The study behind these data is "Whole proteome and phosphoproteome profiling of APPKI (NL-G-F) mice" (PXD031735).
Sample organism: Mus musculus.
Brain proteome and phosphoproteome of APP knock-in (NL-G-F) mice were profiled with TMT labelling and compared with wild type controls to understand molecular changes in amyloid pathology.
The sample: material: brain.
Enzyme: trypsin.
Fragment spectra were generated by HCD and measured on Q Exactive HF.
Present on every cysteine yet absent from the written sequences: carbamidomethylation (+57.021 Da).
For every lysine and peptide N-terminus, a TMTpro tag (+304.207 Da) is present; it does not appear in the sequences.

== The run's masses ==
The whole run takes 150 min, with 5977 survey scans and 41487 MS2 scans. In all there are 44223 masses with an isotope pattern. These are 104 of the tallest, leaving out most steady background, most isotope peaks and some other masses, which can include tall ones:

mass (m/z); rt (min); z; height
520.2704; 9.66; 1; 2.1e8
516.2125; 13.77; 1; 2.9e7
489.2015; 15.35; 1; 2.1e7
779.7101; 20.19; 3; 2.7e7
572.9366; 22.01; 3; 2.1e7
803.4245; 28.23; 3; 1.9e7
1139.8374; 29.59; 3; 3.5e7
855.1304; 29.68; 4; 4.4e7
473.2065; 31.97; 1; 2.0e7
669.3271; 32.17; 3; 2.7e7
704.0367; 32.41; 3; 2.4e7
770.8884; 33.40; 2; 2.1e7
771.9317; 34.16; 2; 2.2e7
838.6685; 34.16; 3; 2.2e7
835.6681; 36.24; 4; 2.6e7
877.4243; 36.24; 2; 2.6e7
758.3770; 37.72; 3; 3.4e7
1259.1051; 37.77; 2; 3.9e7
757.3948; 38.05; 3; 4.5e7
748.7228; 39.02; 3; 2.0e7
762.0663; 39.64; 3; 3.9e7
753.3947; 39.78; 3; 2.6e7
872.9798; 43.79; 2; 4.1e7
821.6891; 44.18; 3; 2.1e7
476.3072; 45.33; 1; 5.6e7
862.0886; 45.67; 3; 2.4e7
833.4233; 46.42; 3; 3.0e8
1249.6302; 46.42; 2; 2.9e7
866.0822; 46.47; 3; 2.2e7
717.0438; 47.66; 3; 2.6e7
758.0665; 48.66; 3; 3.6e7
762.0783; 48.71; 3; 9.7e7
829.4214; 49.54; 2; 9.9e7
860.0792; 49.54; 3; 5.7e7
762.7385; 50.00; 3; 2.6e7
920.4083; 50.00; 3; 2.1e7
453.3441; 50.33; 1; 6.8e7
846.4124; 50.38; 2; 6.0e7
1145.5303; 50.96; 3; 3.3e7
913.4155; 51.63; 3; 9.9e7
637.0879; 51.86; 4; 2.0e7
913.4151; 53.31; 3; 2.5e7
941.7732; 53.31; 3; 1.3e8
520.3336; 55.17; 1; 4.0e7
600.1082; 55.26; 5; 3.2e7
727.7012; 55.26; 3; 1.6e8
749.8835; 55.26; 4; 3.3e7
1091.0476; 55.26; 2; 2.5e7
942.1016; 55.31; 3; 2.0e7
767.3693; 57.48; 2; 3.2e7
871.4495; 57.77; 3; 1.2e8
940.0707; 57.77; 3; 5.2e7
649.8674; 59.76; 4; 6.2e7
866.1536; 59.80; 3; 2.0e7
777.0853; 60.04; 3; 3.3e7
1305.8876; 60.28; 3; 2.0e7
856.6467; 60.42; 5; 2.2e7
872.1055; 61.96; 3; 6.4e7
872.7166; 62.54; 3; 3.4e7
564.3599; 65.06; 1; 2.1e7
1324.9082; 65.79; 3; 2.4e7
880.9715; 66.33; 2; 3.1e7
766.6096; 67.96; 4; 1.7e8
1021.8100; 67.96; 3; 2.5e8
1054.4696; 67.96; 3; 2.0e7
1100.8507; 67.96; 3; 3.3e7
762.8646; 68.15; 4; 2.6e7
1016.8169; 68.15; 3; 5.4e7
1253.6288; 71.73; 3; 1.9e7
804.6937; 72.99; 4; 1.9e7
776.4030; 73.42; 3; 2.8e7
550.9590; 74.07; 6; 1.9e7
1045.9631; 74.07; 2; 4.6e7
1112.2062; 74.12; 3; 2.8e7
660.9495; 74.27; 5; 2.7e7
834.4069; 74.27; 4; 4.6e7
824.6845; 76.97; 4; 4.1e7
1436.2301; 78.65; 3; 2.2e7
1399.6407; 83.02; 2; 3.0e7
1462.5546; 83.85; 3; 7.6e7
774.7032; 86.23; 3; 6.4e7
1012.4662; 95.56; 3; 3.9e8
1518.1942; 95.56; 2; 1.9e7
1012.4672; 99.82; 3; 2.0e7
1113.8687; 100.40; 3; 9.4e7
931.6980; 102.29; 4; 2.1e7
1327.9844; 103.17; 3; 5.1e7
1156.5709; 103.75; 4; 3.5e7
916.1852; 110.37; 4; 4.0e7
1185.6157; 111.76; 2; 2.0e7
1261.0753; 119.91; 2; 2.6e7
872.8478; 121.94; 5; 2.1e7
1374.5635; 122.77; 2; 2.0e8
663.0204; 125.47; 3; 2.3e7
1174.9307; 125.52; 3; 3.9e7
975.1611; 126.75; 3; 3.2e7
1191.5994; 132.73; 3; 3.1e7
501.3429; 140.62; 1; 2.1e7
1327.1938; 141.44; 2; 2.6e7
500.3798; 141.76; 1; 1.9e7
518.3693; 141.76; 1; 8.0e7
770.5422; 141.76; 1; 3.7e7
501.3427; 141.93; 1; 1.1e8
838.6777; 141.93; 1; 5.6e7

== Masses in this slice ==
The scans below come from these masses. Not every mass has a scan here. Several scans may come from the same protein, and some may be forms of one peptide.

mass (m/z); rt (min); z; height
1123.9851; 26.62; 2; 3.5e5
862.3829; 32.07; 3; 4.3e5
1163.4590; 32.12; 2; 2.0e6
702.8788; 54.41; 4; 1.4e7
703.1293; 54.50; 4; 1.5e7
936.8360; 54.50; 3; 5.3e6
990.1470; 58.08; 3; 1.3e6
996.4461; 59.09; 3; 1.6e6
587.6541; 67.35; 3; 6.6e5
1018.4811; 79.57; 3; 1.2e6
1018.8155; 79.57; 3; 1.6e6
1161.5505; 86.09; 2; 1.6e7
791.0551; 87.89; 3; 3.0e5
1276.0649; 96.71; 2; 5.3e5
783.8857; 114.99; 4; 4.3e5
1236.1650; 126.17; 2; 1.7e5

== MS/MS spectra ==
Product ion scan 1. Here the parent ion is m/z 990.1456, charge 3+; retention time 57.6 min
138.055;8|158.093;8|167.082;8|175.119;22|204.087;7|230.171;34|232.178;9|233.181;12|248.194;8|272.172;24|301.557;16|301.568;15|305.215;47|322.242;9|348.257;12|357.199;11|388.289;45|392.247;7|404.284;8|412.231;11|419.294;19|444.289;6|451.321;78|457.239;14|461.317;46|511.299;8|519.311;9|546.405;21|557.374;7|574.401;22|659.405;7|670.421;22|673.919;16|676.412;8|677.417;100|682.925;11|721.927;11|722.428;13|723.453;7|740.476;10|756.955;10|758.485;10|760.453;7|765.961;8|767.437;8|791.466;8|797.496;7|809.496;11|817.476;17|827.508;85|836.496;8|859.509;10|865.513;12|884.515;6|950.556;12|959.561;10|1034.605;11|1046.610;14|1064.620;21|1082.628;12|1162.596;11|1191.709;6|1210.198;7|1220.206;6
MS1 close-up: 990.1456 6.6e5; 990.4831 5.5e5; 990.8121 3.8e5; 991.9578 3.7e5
Proposed peptide: RLPSS(+79.97)PAS(+79.97)PS(+79.97)PKGT(+79.97)PEK
Confidence: 0.85
Competing matches: none
Source protein: Erythrocyte membrane protein band 4.1 like 1 (Epb41l1, E9PV14)
Assignments: y1+ +K 451.321; y3+ +PE 677.417; b1+ +R 461.317; b2+ +L 574.401; b4+ +PS 758.485; y3-H2O+ 659.405; y4-H3PO4+ 760.453; y5-H3PO4+ 817.476; y7-H3PO4++ 673.919; b2-NH3+ 557.374; b4-H2O+ 740.476; b5-H3PO4+ 827.508; b8-H3PO4+ 1162.596; a2+ 546.405; whole tag 305.215

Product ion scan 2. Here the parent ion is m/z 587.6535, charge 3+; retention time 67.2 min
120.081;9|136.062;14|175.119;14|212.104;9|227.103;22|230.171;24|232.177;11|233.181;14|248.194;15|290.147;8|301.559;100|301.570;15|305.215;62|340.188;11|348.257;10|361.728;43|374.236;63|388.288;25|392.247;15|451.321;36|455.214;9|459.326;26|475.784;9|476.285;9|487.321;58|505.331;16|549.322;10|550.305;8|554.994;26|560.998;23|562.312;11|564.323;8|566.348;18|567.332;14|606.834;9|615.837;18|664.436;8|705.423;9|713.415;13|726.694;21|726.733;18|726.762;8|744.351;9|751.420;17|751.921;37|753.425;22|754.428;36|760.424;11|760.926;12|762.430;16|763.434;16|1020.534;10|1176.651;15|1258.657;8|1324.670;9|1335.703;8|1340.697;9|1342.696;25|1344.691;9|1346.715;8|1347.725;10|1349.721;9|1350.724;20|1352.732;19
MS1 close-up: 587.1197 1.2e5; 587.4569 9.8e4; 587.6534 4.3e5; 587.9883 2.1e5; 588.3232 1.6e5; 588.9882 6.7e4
Proposed peptide: S(+79.97)LPELDRDK
Confidence: 0.90
Competing matches: none
Source protein: Erythrocyte membrane protein band 4.1 like 1 (Epb41l1, E9PV14)
Assignments: y1+ +K 451.321; y2+ +D 566.348; y3++ +R 361.728; y5++ +LD 475.784; y7+ +PE 1176.651; y2-NH3+ 549.322; y3-NH3+ 705.423; b2-H3PO4+ 487.321; b4-H3PO4+ 713.415; b8-H3PO4++ 606.834; precursor-H3PO4+++ 554.994; int LPE 340.188; int PELD 455.214; whole tag 305.215; y5++ M+1 476.285

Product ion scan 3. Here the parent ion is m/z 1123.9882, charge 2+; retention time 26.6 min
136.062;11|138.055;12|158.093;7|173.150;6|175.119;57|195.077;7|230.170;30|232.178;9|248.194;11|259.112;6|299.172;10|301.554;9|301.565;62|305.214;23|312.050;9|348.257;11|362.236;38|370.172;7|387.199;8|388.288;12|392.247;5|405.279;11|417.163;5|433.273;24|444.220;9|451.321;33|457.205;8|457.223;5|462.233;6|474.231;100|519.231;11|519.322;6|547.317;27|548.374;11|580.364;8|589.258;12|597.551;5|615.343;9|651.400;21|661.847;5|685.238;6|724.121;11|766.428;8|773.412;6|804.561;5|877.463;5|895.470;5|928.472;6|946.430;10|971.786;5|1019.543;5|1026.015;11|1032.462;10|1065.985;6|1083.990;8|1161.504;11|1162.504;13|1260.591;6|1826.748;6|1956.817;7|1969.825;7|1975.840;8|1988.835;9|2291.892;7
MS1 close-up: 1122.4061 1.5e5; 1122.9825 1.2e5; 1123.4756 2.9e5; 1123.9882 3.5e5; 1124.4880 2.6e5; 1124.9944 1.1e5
Proposed peptide: GPSS(+79.97)QEDESGGLEDSPDR as its M+1 isotope
Confidence: 0.55
Competing matches: GPS(+79.97)SQEDESGGLEDSPDR as its M+1 isotope - 0.35
Source protein: Erythrocyte membrane protein band 4.1 like 1 (Epb41l1, E9PV14)
Assignments (best match): y1+ +R 175.119; y3+ +PD 387.199; y4+ +S 474.231; y5+ +D 589.258; y10+ 1032.462; y11+ +E 1161.504; b1+ +G 362.236; b16+ 1956.817; y1-NH3+ 158.093; y3-NH3+ 370.172; y4-NH3+ 457.205; b4-H3PO4+ 615.343; whole tag 305.214; y11+ M+1 1162.504

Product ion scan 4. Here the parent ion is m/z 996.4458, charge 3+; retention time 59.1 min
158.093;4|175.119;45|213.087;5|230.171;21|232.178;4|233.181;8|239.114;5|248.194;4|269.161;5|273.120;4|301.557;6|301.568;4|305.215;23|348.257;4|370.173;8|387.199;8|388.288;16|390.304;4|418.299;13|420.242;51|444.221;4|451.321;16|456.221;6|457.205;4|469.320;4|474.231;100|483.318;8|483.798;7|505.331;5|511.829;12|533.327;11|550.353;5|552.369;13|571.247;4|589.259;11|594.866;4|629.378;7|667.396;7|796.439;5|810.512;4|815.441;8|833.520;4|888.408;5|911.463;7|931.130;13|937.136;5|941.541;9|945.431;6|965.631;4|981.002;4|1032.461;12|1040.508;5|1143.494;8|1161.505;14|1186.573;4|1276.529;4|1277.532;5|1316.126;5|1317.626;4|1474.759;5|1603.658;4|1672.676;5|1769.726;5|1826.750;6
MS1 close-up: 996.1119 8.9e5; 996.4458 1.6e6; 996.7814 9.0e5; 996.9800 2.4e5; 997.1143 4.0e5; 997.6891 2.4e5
Proposed peptide: DLKGPS(+79.97)S(+79.97)QEDESGGLEDSPDR as its M+1 isotope
Confidence: 0.95
Competing matches: none
Source protein: Erythrocyte membrane protein band 4.1 like 1 (Epb41l1, E9PV14)
Assignments: y1+ +R 175.119; y3+ +PD 387.199; y4+ +S 474.231; y5+ +D 589.259; y8+ +GLE 888.408; y9+ +G 945.431; y10+ +S 1032.461; y11+ +E 1161.505; y12+ +D 1276.529; b1+ +D 420.242; b2+ +L 533.327; b3+ +K 965.631; b3++ 483.318; b4++ +G 511.829; y1-NH3+ 158.093; y2-NH3+ 273.120; y3-NH3+ 370.173; y4-H2O+ 456.221; y4-NH3+ 457.205; y5-H2O+ 571.247; y11-H2O+ 1143.494; b6-H3PO4++ 594.866; a2+ 505.331; int PD 213.087; whole tag 305.215; y12+ M+1 1277.532

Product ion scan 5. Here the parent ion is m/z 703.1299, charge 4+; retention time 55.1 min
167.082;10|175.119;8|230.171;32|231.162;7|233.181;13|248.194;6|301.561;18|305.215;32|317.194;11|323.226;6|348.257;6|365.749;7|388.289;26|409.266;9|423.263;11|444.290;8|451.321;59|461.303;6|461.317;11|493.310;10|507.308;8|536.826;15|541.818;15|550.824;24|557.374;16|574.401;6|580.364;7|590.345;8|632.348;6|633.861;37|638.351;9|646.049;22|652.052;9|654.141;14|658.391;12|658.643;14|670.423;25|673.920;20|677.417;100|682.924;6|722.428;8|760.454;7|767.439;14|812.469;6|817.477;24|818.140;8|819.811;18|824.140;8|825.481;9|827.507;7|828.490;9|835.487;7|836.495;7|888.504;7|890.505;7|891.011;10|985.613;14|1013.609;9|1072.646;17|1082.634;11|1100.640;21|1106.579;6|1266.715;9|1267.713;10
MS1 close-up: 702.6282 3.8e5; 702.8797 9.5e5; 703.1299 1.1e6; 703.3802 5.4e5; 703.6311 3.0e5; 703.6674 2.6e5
Proposed peptide: RLPSSPASPS(+79.97)PKGT(+79.97)PEK as its M+1 isotope
Confidence: 0.95
Competing matches: none
Source protein: Erythrocyte membrane protein band 4.1 like 1 (Epb41l1, E9PV14)
Assignments: y1+ +K 451.321; y2+ +E 580.364; y3+ +P 677.417; b1+ +R 461.317; b1++ 231.162; b2+ +L 574.401; b5++ +PSS 423.263; b7+ +PA 1013.609; b7++ 507.308; b8+ +S 1100.640; b8++ 550.824; y4-H3PO4+ 760.454; y5-H3PO4+ 817.477; y7-H3PO4++ 673.920; b2-NH3+ 557.374; b5-H2O+ 827.507; b5-NH3+ 828.490; b8-H2O+ 1082.634; b8-H2O++ 541.818; b9-H2O++ 590.345; b10-H3PO4+ 1266.715; b10-H3PO4++ 633.861; a7+ 985.613; a8+ 1072.646; whole tag 305.215; b10-H3PO4+ M+1 1267.713

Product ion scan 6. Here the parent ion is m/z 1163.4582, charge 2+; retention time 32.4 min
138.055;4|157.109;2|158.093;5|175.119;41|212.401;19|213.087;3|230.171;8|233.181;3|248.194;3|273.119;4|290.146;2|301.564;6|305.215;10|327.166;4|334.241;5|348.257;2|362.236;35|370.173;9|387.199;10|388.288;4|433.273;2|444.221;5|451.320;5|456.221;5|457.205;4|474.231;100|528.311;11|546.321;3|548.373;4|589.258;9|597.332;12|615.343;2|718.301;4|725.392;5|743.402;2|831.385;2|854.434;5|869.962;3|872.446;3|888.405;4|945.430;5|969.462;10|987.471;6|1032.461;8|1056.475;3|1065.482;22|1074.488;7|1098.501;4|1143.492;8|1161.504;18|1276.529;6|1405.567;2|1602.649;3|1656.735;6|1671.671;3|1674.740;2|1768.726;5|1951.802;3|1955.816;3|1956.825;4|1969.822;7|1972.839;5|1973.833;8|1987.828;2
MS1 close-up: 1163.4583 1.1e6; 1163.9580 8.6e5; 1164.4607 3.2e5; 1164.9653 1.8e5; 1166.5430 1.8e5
Proposed peptide: GPS(+79.97)SQEDES(+79.97)GGLEDSPDR
Confidence: 0.40
Competing matches: GPSS(+79.97)QEDES(+79.97)GGLEDSPDR - 0.30; GPS(+79.97)S(+79.97)QEDESGGLEDSPDR - 0.25
Source protein: Erythrocyte membrane protein band 4.1 like 1 (Epb41l1, E9PV14)
Assignments (best match): y1+ +R 175.119; y2+ +D 290.146; y3+ +P 387.199; y4+ +S 474.231; y5+ +D 589.258; y6+ +E 718.301; y7+ +L 831.385; y8+ +G 888.405; y9+ +G 945.430; b1+ +G 362.236; y1-H2O+ 157.109; y1-NH3+ 158.093; y2-NH3+ 273.119; y3-NH3+ 370.173; y4-H2O+ 456.221; y4-NH3+ 457.205; y11-H3PO4+ 1143.492; y15-H3PO4+ 1602.649; b3-H3PO4+ 528.311; b4-H3PO4+ 615.343; b5-H3PO4+ 743.402; b6-H3PO4+ 872.446; b7-H3PO4+ 987.471; a1+ 334.241; int PD 213.087; whole tag 305.215

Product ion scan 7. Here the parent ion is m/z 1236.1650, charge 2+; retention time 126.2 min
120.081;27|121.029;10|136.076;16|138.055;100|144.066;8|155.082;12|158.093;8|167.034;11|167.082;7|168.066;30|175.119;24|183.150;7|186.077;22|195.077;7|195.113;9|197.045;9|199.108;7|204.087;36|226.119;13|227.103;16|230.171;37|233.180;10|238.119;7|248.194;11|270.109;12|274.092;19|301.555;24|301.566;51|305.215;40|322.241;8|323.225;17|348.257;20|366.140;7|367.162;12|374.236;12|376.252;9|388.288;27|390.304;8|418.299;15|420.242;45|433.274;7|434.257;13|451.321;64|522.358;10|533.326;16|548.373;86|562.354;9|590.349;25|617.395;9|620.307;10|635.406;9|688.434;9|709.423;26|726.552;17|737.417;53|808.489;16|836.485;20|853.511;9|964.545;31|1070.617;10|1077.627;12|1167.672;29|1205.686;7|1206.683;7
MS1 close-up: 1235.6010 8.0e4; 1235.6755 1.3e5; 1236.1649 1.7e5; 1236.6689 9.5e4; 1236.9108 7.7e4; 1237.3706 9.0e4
Proposed peptide: DLGFVQLQPPGDLAS(+79.97)PK as its M+1 isotope
Confidence: 0.98
Competing matches: none
Source protein: Erythrocyte membrane protein band 4.1 like 1 (Epb41l1, E9PV14)
Assignments: y1+ +K 451.321; y2+ +P 548.373; b1+ +D 420.242; b2+ +L 533.326; b3+ +G 590.349; b4+ +F 737.417; b5+ +V 836.485; b6+ +Q 964.545; b7+ +L 1077.627; b8+ +Q 1205.686; y3-H3PO4+ 617.395; y4-H3PO4+ 688.434; y8-H3PO4+ 1070.617; y9-H3PO4+ 1167.672; a3+ 562.354; a4+ 709.423; a5+ 808.489; int PGD 270.109; int PPGD 367.162; imm. F 120.081; whole tag 305.215; b8+ M+1 1206.683

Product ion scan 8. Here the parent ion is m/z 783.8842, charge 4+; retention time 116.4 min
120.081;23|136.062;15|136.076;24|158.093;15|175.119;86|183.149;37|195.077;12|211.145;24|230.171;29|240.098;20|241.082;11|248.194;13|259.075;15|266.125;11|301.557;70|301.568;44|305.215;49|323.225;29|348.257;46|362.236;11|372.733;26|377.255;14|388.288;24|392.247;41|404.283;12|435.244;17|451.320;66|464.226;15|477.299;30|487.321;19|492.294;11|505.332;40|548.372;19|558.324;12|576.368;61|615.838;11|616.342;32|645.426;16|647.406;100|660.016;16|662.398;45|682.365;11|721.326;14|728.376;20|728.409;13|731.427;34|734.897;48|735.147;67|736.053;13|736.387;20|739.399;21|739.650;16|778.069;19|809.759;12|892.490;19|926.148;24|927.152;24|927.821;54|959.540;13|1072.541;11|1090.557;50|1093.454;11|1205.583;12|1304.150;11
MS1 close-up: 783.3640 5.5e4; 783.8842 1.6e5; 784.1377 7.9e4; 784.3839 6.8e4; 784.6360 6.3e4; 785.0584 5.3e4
Proposed peptide: SLPELDRDKS(+79.97)DS(+79.97)ETEGLVFAR
Confidence: 0.95
Competing matches: none
Source protein: Erythrocyte membrane protein band 4.1 like 1 (Epb41l1, E9PV14)
Assignments: y1+ +R 175.119; y4+ +VFA 492.294; y6+ +GL 662.398; y8+ +TE 892.490; b1+ +S 392.247; b2+ +L 505.332; b4+ +PE 731.427; b6+ +LD 959.540; b7++ +R 558.324; b8++ +D 615.838; y1-NH3+ 158.093; y10-H3PO4+ 1090.557; y11-H3PO4+ 1205.583; b2-H2O+ 487.321; imm. F 120.081; whole tag 305.215

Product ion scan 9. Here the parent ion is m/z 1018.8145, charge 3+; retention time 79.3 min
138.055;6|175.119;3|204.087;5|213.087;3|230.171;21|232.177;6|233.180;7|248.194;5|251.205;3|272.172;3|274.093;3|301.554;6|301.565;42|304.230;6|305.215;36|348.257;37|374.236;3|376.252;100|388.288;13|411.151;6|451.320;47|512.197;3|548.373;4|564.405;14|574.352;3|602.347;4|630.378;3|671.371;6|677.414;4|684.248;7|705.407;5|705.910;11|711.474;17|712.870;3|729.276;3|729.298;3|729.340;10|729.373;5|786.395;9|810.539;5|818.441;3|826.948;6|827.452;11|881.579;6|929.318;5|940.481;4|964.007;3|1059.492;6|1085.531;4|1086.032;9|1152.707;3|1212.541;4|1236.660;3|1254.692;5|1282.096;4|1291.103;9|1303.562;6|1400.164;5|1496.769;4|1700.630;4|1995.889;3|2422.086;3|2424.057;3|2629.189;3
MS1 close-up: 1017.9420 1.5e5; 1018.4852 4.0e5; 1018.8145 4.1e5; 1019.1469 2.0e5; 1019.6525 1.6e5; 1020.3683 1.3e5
Proposed peptide: APES(+79.97)DTGDEDQDQERDAVFLK as its M+1 isotope
Confidence: 0.98
Competing matches: none
Source protein: Erythrocyte membrane protein band 4.1 like 1 (Epb41l1, E9PV14)
Assignments: y1+ +K 451.320; y2+ +L 564.405; y3+ +F 711.474; y4+ +V 810.539; y5+ +A 881.579; y7+ +RD 1152.707; y9++ +QE 705.407; y11++ +QD 826.948; y16++ 1085.531; b1+ +A 376.252; b3+ +PE 602.347; y11-NH3++ 818.441; b4-H3PO4+ 671.371; b5-H3PO4+ 786.395; b8-H3PO4+ 1059.492; b10-H3PO4+ 1303.562; a1+ 348.257; a3+ 574.352; whole tag 305.215; y9++ M+1 705.910; y11++ M+1 827.452; y16++ M+1 1086.032

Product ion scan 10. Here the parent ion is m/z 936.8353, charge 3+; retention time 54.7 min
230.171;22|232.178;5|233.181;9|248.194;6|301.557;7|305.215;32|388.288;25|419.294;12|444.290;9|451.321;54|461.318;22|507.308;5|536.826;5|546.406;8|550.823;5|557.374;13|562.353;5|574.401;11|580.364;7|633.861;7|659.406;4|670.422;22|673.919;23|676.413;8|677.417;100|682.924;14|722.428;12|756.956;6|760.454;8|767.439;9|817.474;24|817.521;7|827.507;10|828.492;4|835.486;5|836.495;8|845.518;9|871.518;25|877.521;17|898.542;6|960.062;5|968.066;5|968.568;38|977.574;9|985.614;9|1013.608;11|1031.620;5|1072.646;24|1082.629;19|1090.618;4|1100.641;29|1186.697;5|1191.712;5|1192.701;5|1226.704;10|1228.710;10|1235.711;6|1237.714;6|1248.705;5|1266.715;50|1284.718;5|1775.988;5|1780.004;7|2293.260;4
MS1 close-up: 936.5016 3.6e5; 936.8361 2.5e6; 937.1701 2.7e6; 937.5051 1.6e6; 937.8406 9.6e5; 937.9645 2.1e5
Relative to scan 1, this peptide measures about 159.93 Da lighter. Shared peaks include that scan's b1+, b2+, y1+ and y3+.
Proposed peptide: RLPSSPASPS(+79.97)PKGT(+79.97)PEK
Confidence: 0.99
Competing matches: none
Source protein: Erythrocyte membrane protein band 4.1 like 1 (Epb41l1, E9PV14)
Assignments: y1+ +K 451.321; y2+ +E 580.364; y3+ +P 677.417; b1+ +R 461.318; b2+ +L 574.401; b5+ +PSS 845.518; b7+ +PA 1013.608; b7++ 507.308; b8+ +S 1100.641; b8++ 550.823; y2-H2O+ 562.353; y3-H2O+ 659.406; y4-H3PO4+ 760.454; y5-H3PO4+ 817.474; y7-H3PO4++ 673.919; b2-NH3+ 557.374; b5-H2O+ 827.507; b5-NH3+ 828.492; b8-H2O+ 1082.629; b10-H3PO4+ 1266.715; b10-H3PO4++ 633.861; b12-H3PO4++ 898.542; a2+ 546.406; a5+ 817.521; a7+ 985.614; a8+ 1072.646; whole tag 305.215

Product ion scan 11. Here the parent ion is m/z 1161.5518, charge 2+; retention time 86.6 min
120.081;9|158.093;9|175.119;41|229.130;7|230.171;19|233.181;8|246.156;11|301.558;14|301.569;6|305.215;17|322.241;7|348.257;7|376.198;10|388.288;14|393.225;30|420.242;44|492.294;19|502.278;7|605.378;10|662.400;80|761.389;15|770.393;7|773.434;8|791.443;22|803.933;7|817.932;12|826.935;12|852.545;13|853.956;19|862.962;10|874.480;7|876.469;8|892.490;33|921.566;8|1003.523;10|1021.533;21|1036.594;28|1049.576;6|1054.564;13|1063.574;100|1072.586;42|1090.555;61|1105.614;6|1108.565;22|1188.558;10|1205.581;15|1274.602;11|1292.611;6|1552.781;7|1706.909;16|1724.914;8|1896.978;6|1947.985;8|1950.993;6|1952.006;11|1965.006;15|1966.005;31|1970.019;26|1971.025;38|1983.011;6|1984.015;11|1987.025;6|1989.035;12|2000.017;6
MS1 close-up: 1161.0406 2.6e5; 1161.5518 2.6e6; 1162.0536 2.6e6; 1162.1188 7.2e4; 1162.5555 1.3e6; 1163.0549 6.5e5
Relative to scan 8, the neutral mass is about 810.42 Da lighter. Shared peaks include scan 8's y1+, y4+, y6+ and y8+.
Proposed peptide: DKS(+79.97)DS(+79.97)ETEGLVFAR
Confidence: 0.98
Competing matches: none
Source protein: Erythrocyte membrane protein band 4.1 like 1 (Epb41l1, E9PV14)
Assignments: y1+ +R 175.119; y2+ +A 246.156; y3+ +F 393.225; y4+ +V 492.294; y5+ +L 605.378; y6+ +G 662.400; y7+ +E 791.443; y8+ +T 892.490; y9+ +E 1021.533; b1+ +D 420.242; b2+ +K 852.545; y1-NH3+ 158.093; y2-NH3+ 229.130; y3-NH3+ 376.198; y7-H2O+ 773.434; y8-H2O+ 874.480; y9-H2O+ 1003.523; y10-H3PO4+ 1090.555; y11-H3PO4+ 1205.581; b3-H3PO4+ 921.566; b4-H3PO4+ 1036.594; imm. F 120.081; whole tag 305.215

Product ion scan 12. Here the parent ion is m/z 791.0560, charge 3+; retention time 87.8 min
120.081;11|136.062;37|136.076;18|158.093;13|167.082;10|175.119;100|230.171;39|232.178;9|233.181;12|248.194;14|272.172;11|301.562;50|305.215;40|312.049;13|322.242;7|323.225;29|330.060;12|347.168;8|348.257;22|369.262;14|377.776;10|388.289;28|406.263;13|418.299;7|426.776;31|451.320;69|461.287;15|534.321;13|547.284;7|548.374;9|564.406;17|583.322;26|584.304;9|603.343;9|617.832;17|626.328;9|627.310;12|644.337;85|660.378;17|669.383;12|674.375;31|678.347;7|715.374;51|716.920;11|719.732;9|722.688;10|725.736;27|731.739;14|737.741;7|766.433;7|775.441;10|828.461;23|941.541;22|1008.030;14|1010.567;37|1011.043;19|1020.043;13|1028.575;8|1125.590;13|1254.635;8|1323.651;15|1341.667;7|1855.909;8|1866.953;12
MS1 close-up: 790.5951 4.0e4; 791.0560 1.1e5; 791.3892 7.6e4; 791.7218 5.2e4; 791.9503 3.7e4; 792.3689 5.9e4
Proposed peptide: KDS(+79.97)EDS(+79.97)LLAPSLGDR
Confidence: 0.99
Competing matches: none
Source protein: Erythrocyte membrane protein band 4.1 like 1 (Epb41l1, E9PV14)
Assignments: y1+ +R 175.119; y3+ +GD 347.168; y5+ +SL 547.284; y6+ +P 644.337; y7+ +A 715.374; y8+ +L 828.461; y9+ +L 941.541; b1++ +K 369.262; b2++ +D 426.776; y1-NH3+ 158.093; y6-H2O+ 626.328; y6-NH3+ 627.310; y10-H3PO4+ 1010.567; y11-H3PO4+ 1125.590; y12-H3PO4+ 1254.635; b3-H3PO4++ 461.287; b5-H3PO4++ 583.322; whole tag 305.215

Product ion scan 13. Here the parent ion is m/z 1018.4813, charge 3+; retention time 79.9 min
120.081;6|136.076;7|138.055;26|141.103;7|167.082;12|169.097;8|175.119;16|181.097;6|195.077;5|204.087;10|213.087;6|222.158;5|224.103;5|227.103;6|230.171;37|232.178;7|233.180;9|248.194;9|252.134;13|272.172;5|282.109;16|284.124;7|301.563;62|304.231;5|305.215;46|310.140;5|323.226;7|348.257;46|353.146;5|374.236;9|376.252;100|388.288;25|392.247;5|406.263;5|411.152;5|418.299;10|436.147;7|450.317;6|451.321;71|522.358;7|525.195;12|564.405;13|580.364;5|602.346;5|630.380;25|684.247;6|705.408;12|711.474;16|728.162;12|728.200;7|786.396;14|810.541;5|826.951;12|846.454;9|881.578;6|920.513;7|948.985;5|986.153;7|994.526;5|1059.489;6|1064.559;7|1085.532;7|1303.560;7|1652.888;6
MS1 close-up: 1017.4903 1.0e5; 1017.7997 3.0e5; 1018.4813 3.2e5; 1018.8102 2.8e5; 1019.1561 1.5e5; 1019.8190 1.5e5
Proposed peptide: APES(+79.97)DTGDEDQDQERDAVFLK
Confidence: 0.95
Competing matches: none
Source protein: Erythrocyte membrane protein band 4.1 like 1 (Epb41l1, E9PV14)
Assignments: y1+ +K 451.321; y2+ +L 564.405; y3+ +F 711.474; y4+ +V 810.541; y5+ +A 881.578; y9++ 705.408; y11+ +QD 1652.888; y11++ 826.951; y13++ +ED 948.985; y16++ +TGD 1085.532; b1+ +A 376.252; b3+ +PE 602.346; b5-H3PO4+ 786.396; b8-H3PO4+ 1059.489; b10-H3PO4+ 1303.560; a1+ 348.257; imm. F 120.081; whole tag 305.215

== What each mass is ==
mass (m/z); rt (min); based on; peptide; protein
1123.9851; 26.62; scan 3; GPSS(+79.97)QEDESGGLEDSPDR as its M+1 isotope (site uncertain); Epb41l1
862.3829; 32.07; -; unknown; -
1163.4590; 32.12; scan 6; GPS(+79.97)SQEDES(+79.97)GGLEDSPDR (site uncertain); Epb41l1
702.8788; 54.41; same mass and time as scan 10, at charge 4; RLPSSPASPS(+79.97)PKGT(+79.97)PEK; Epb41l1
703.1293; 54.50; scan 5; RLPSSPASPS(+79.97)PKGT(+79.97)PEK as its M+1 isotope; Epb41l1
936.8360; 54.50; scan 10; RLPSSPASPS(+79.97)PKGT(+79.97)PEK; Epb41l1
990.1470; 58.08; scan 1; RLPSS(+79.97)PAS(+79.97)PS(+79.97)PKGT(+79.97)PEK; Epb41l1
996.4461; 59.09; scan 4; DLKGPS(+79.97)S(+79.97)QEDESGGLEDSPDR as its M+1 isotope; Epb41l1
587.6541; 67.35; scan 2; S(+79.97)LPELDRDK; Epb41l1
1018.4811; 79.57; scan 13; APES(+79.97)DTGDEDQDQERDAVFLK; Epb41l1
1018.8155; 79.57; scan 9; APES(+79.97)DTGDEDQDQERDAVFLK as its M+1 isotope; Epb41l1
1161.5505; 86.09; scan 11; DKS(+79.97)DS(+79.97)ETEGLVFAR; Epb41l1
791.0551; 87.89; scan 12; KDS(+79.97)EDS(+79.97)LLAPSLGDR; Epb41l1
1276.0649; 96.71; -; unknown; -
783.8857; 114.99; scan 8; SLPELDRDKS(+79.97)DS(+79.97)ETEGLVFAR; Epb41l1
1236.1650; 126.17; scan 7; DLGFVQLQPPGDLAS(+79.97)PK as its M+1 isotope; Epb41l1

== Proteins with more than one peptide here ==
- Scans 1, 2, 3, 4, 5, 6, 7, 8, 9, 10, 11, 12 and 13: 9 peptides of Erythrocyte membrane protein band 4.1 like 1 (Epb41l1, E9PV14). These scans cover residues 536-552, 757-771, 1132-1148, 1252-1272 and 1316-1357 of its 1556 residues.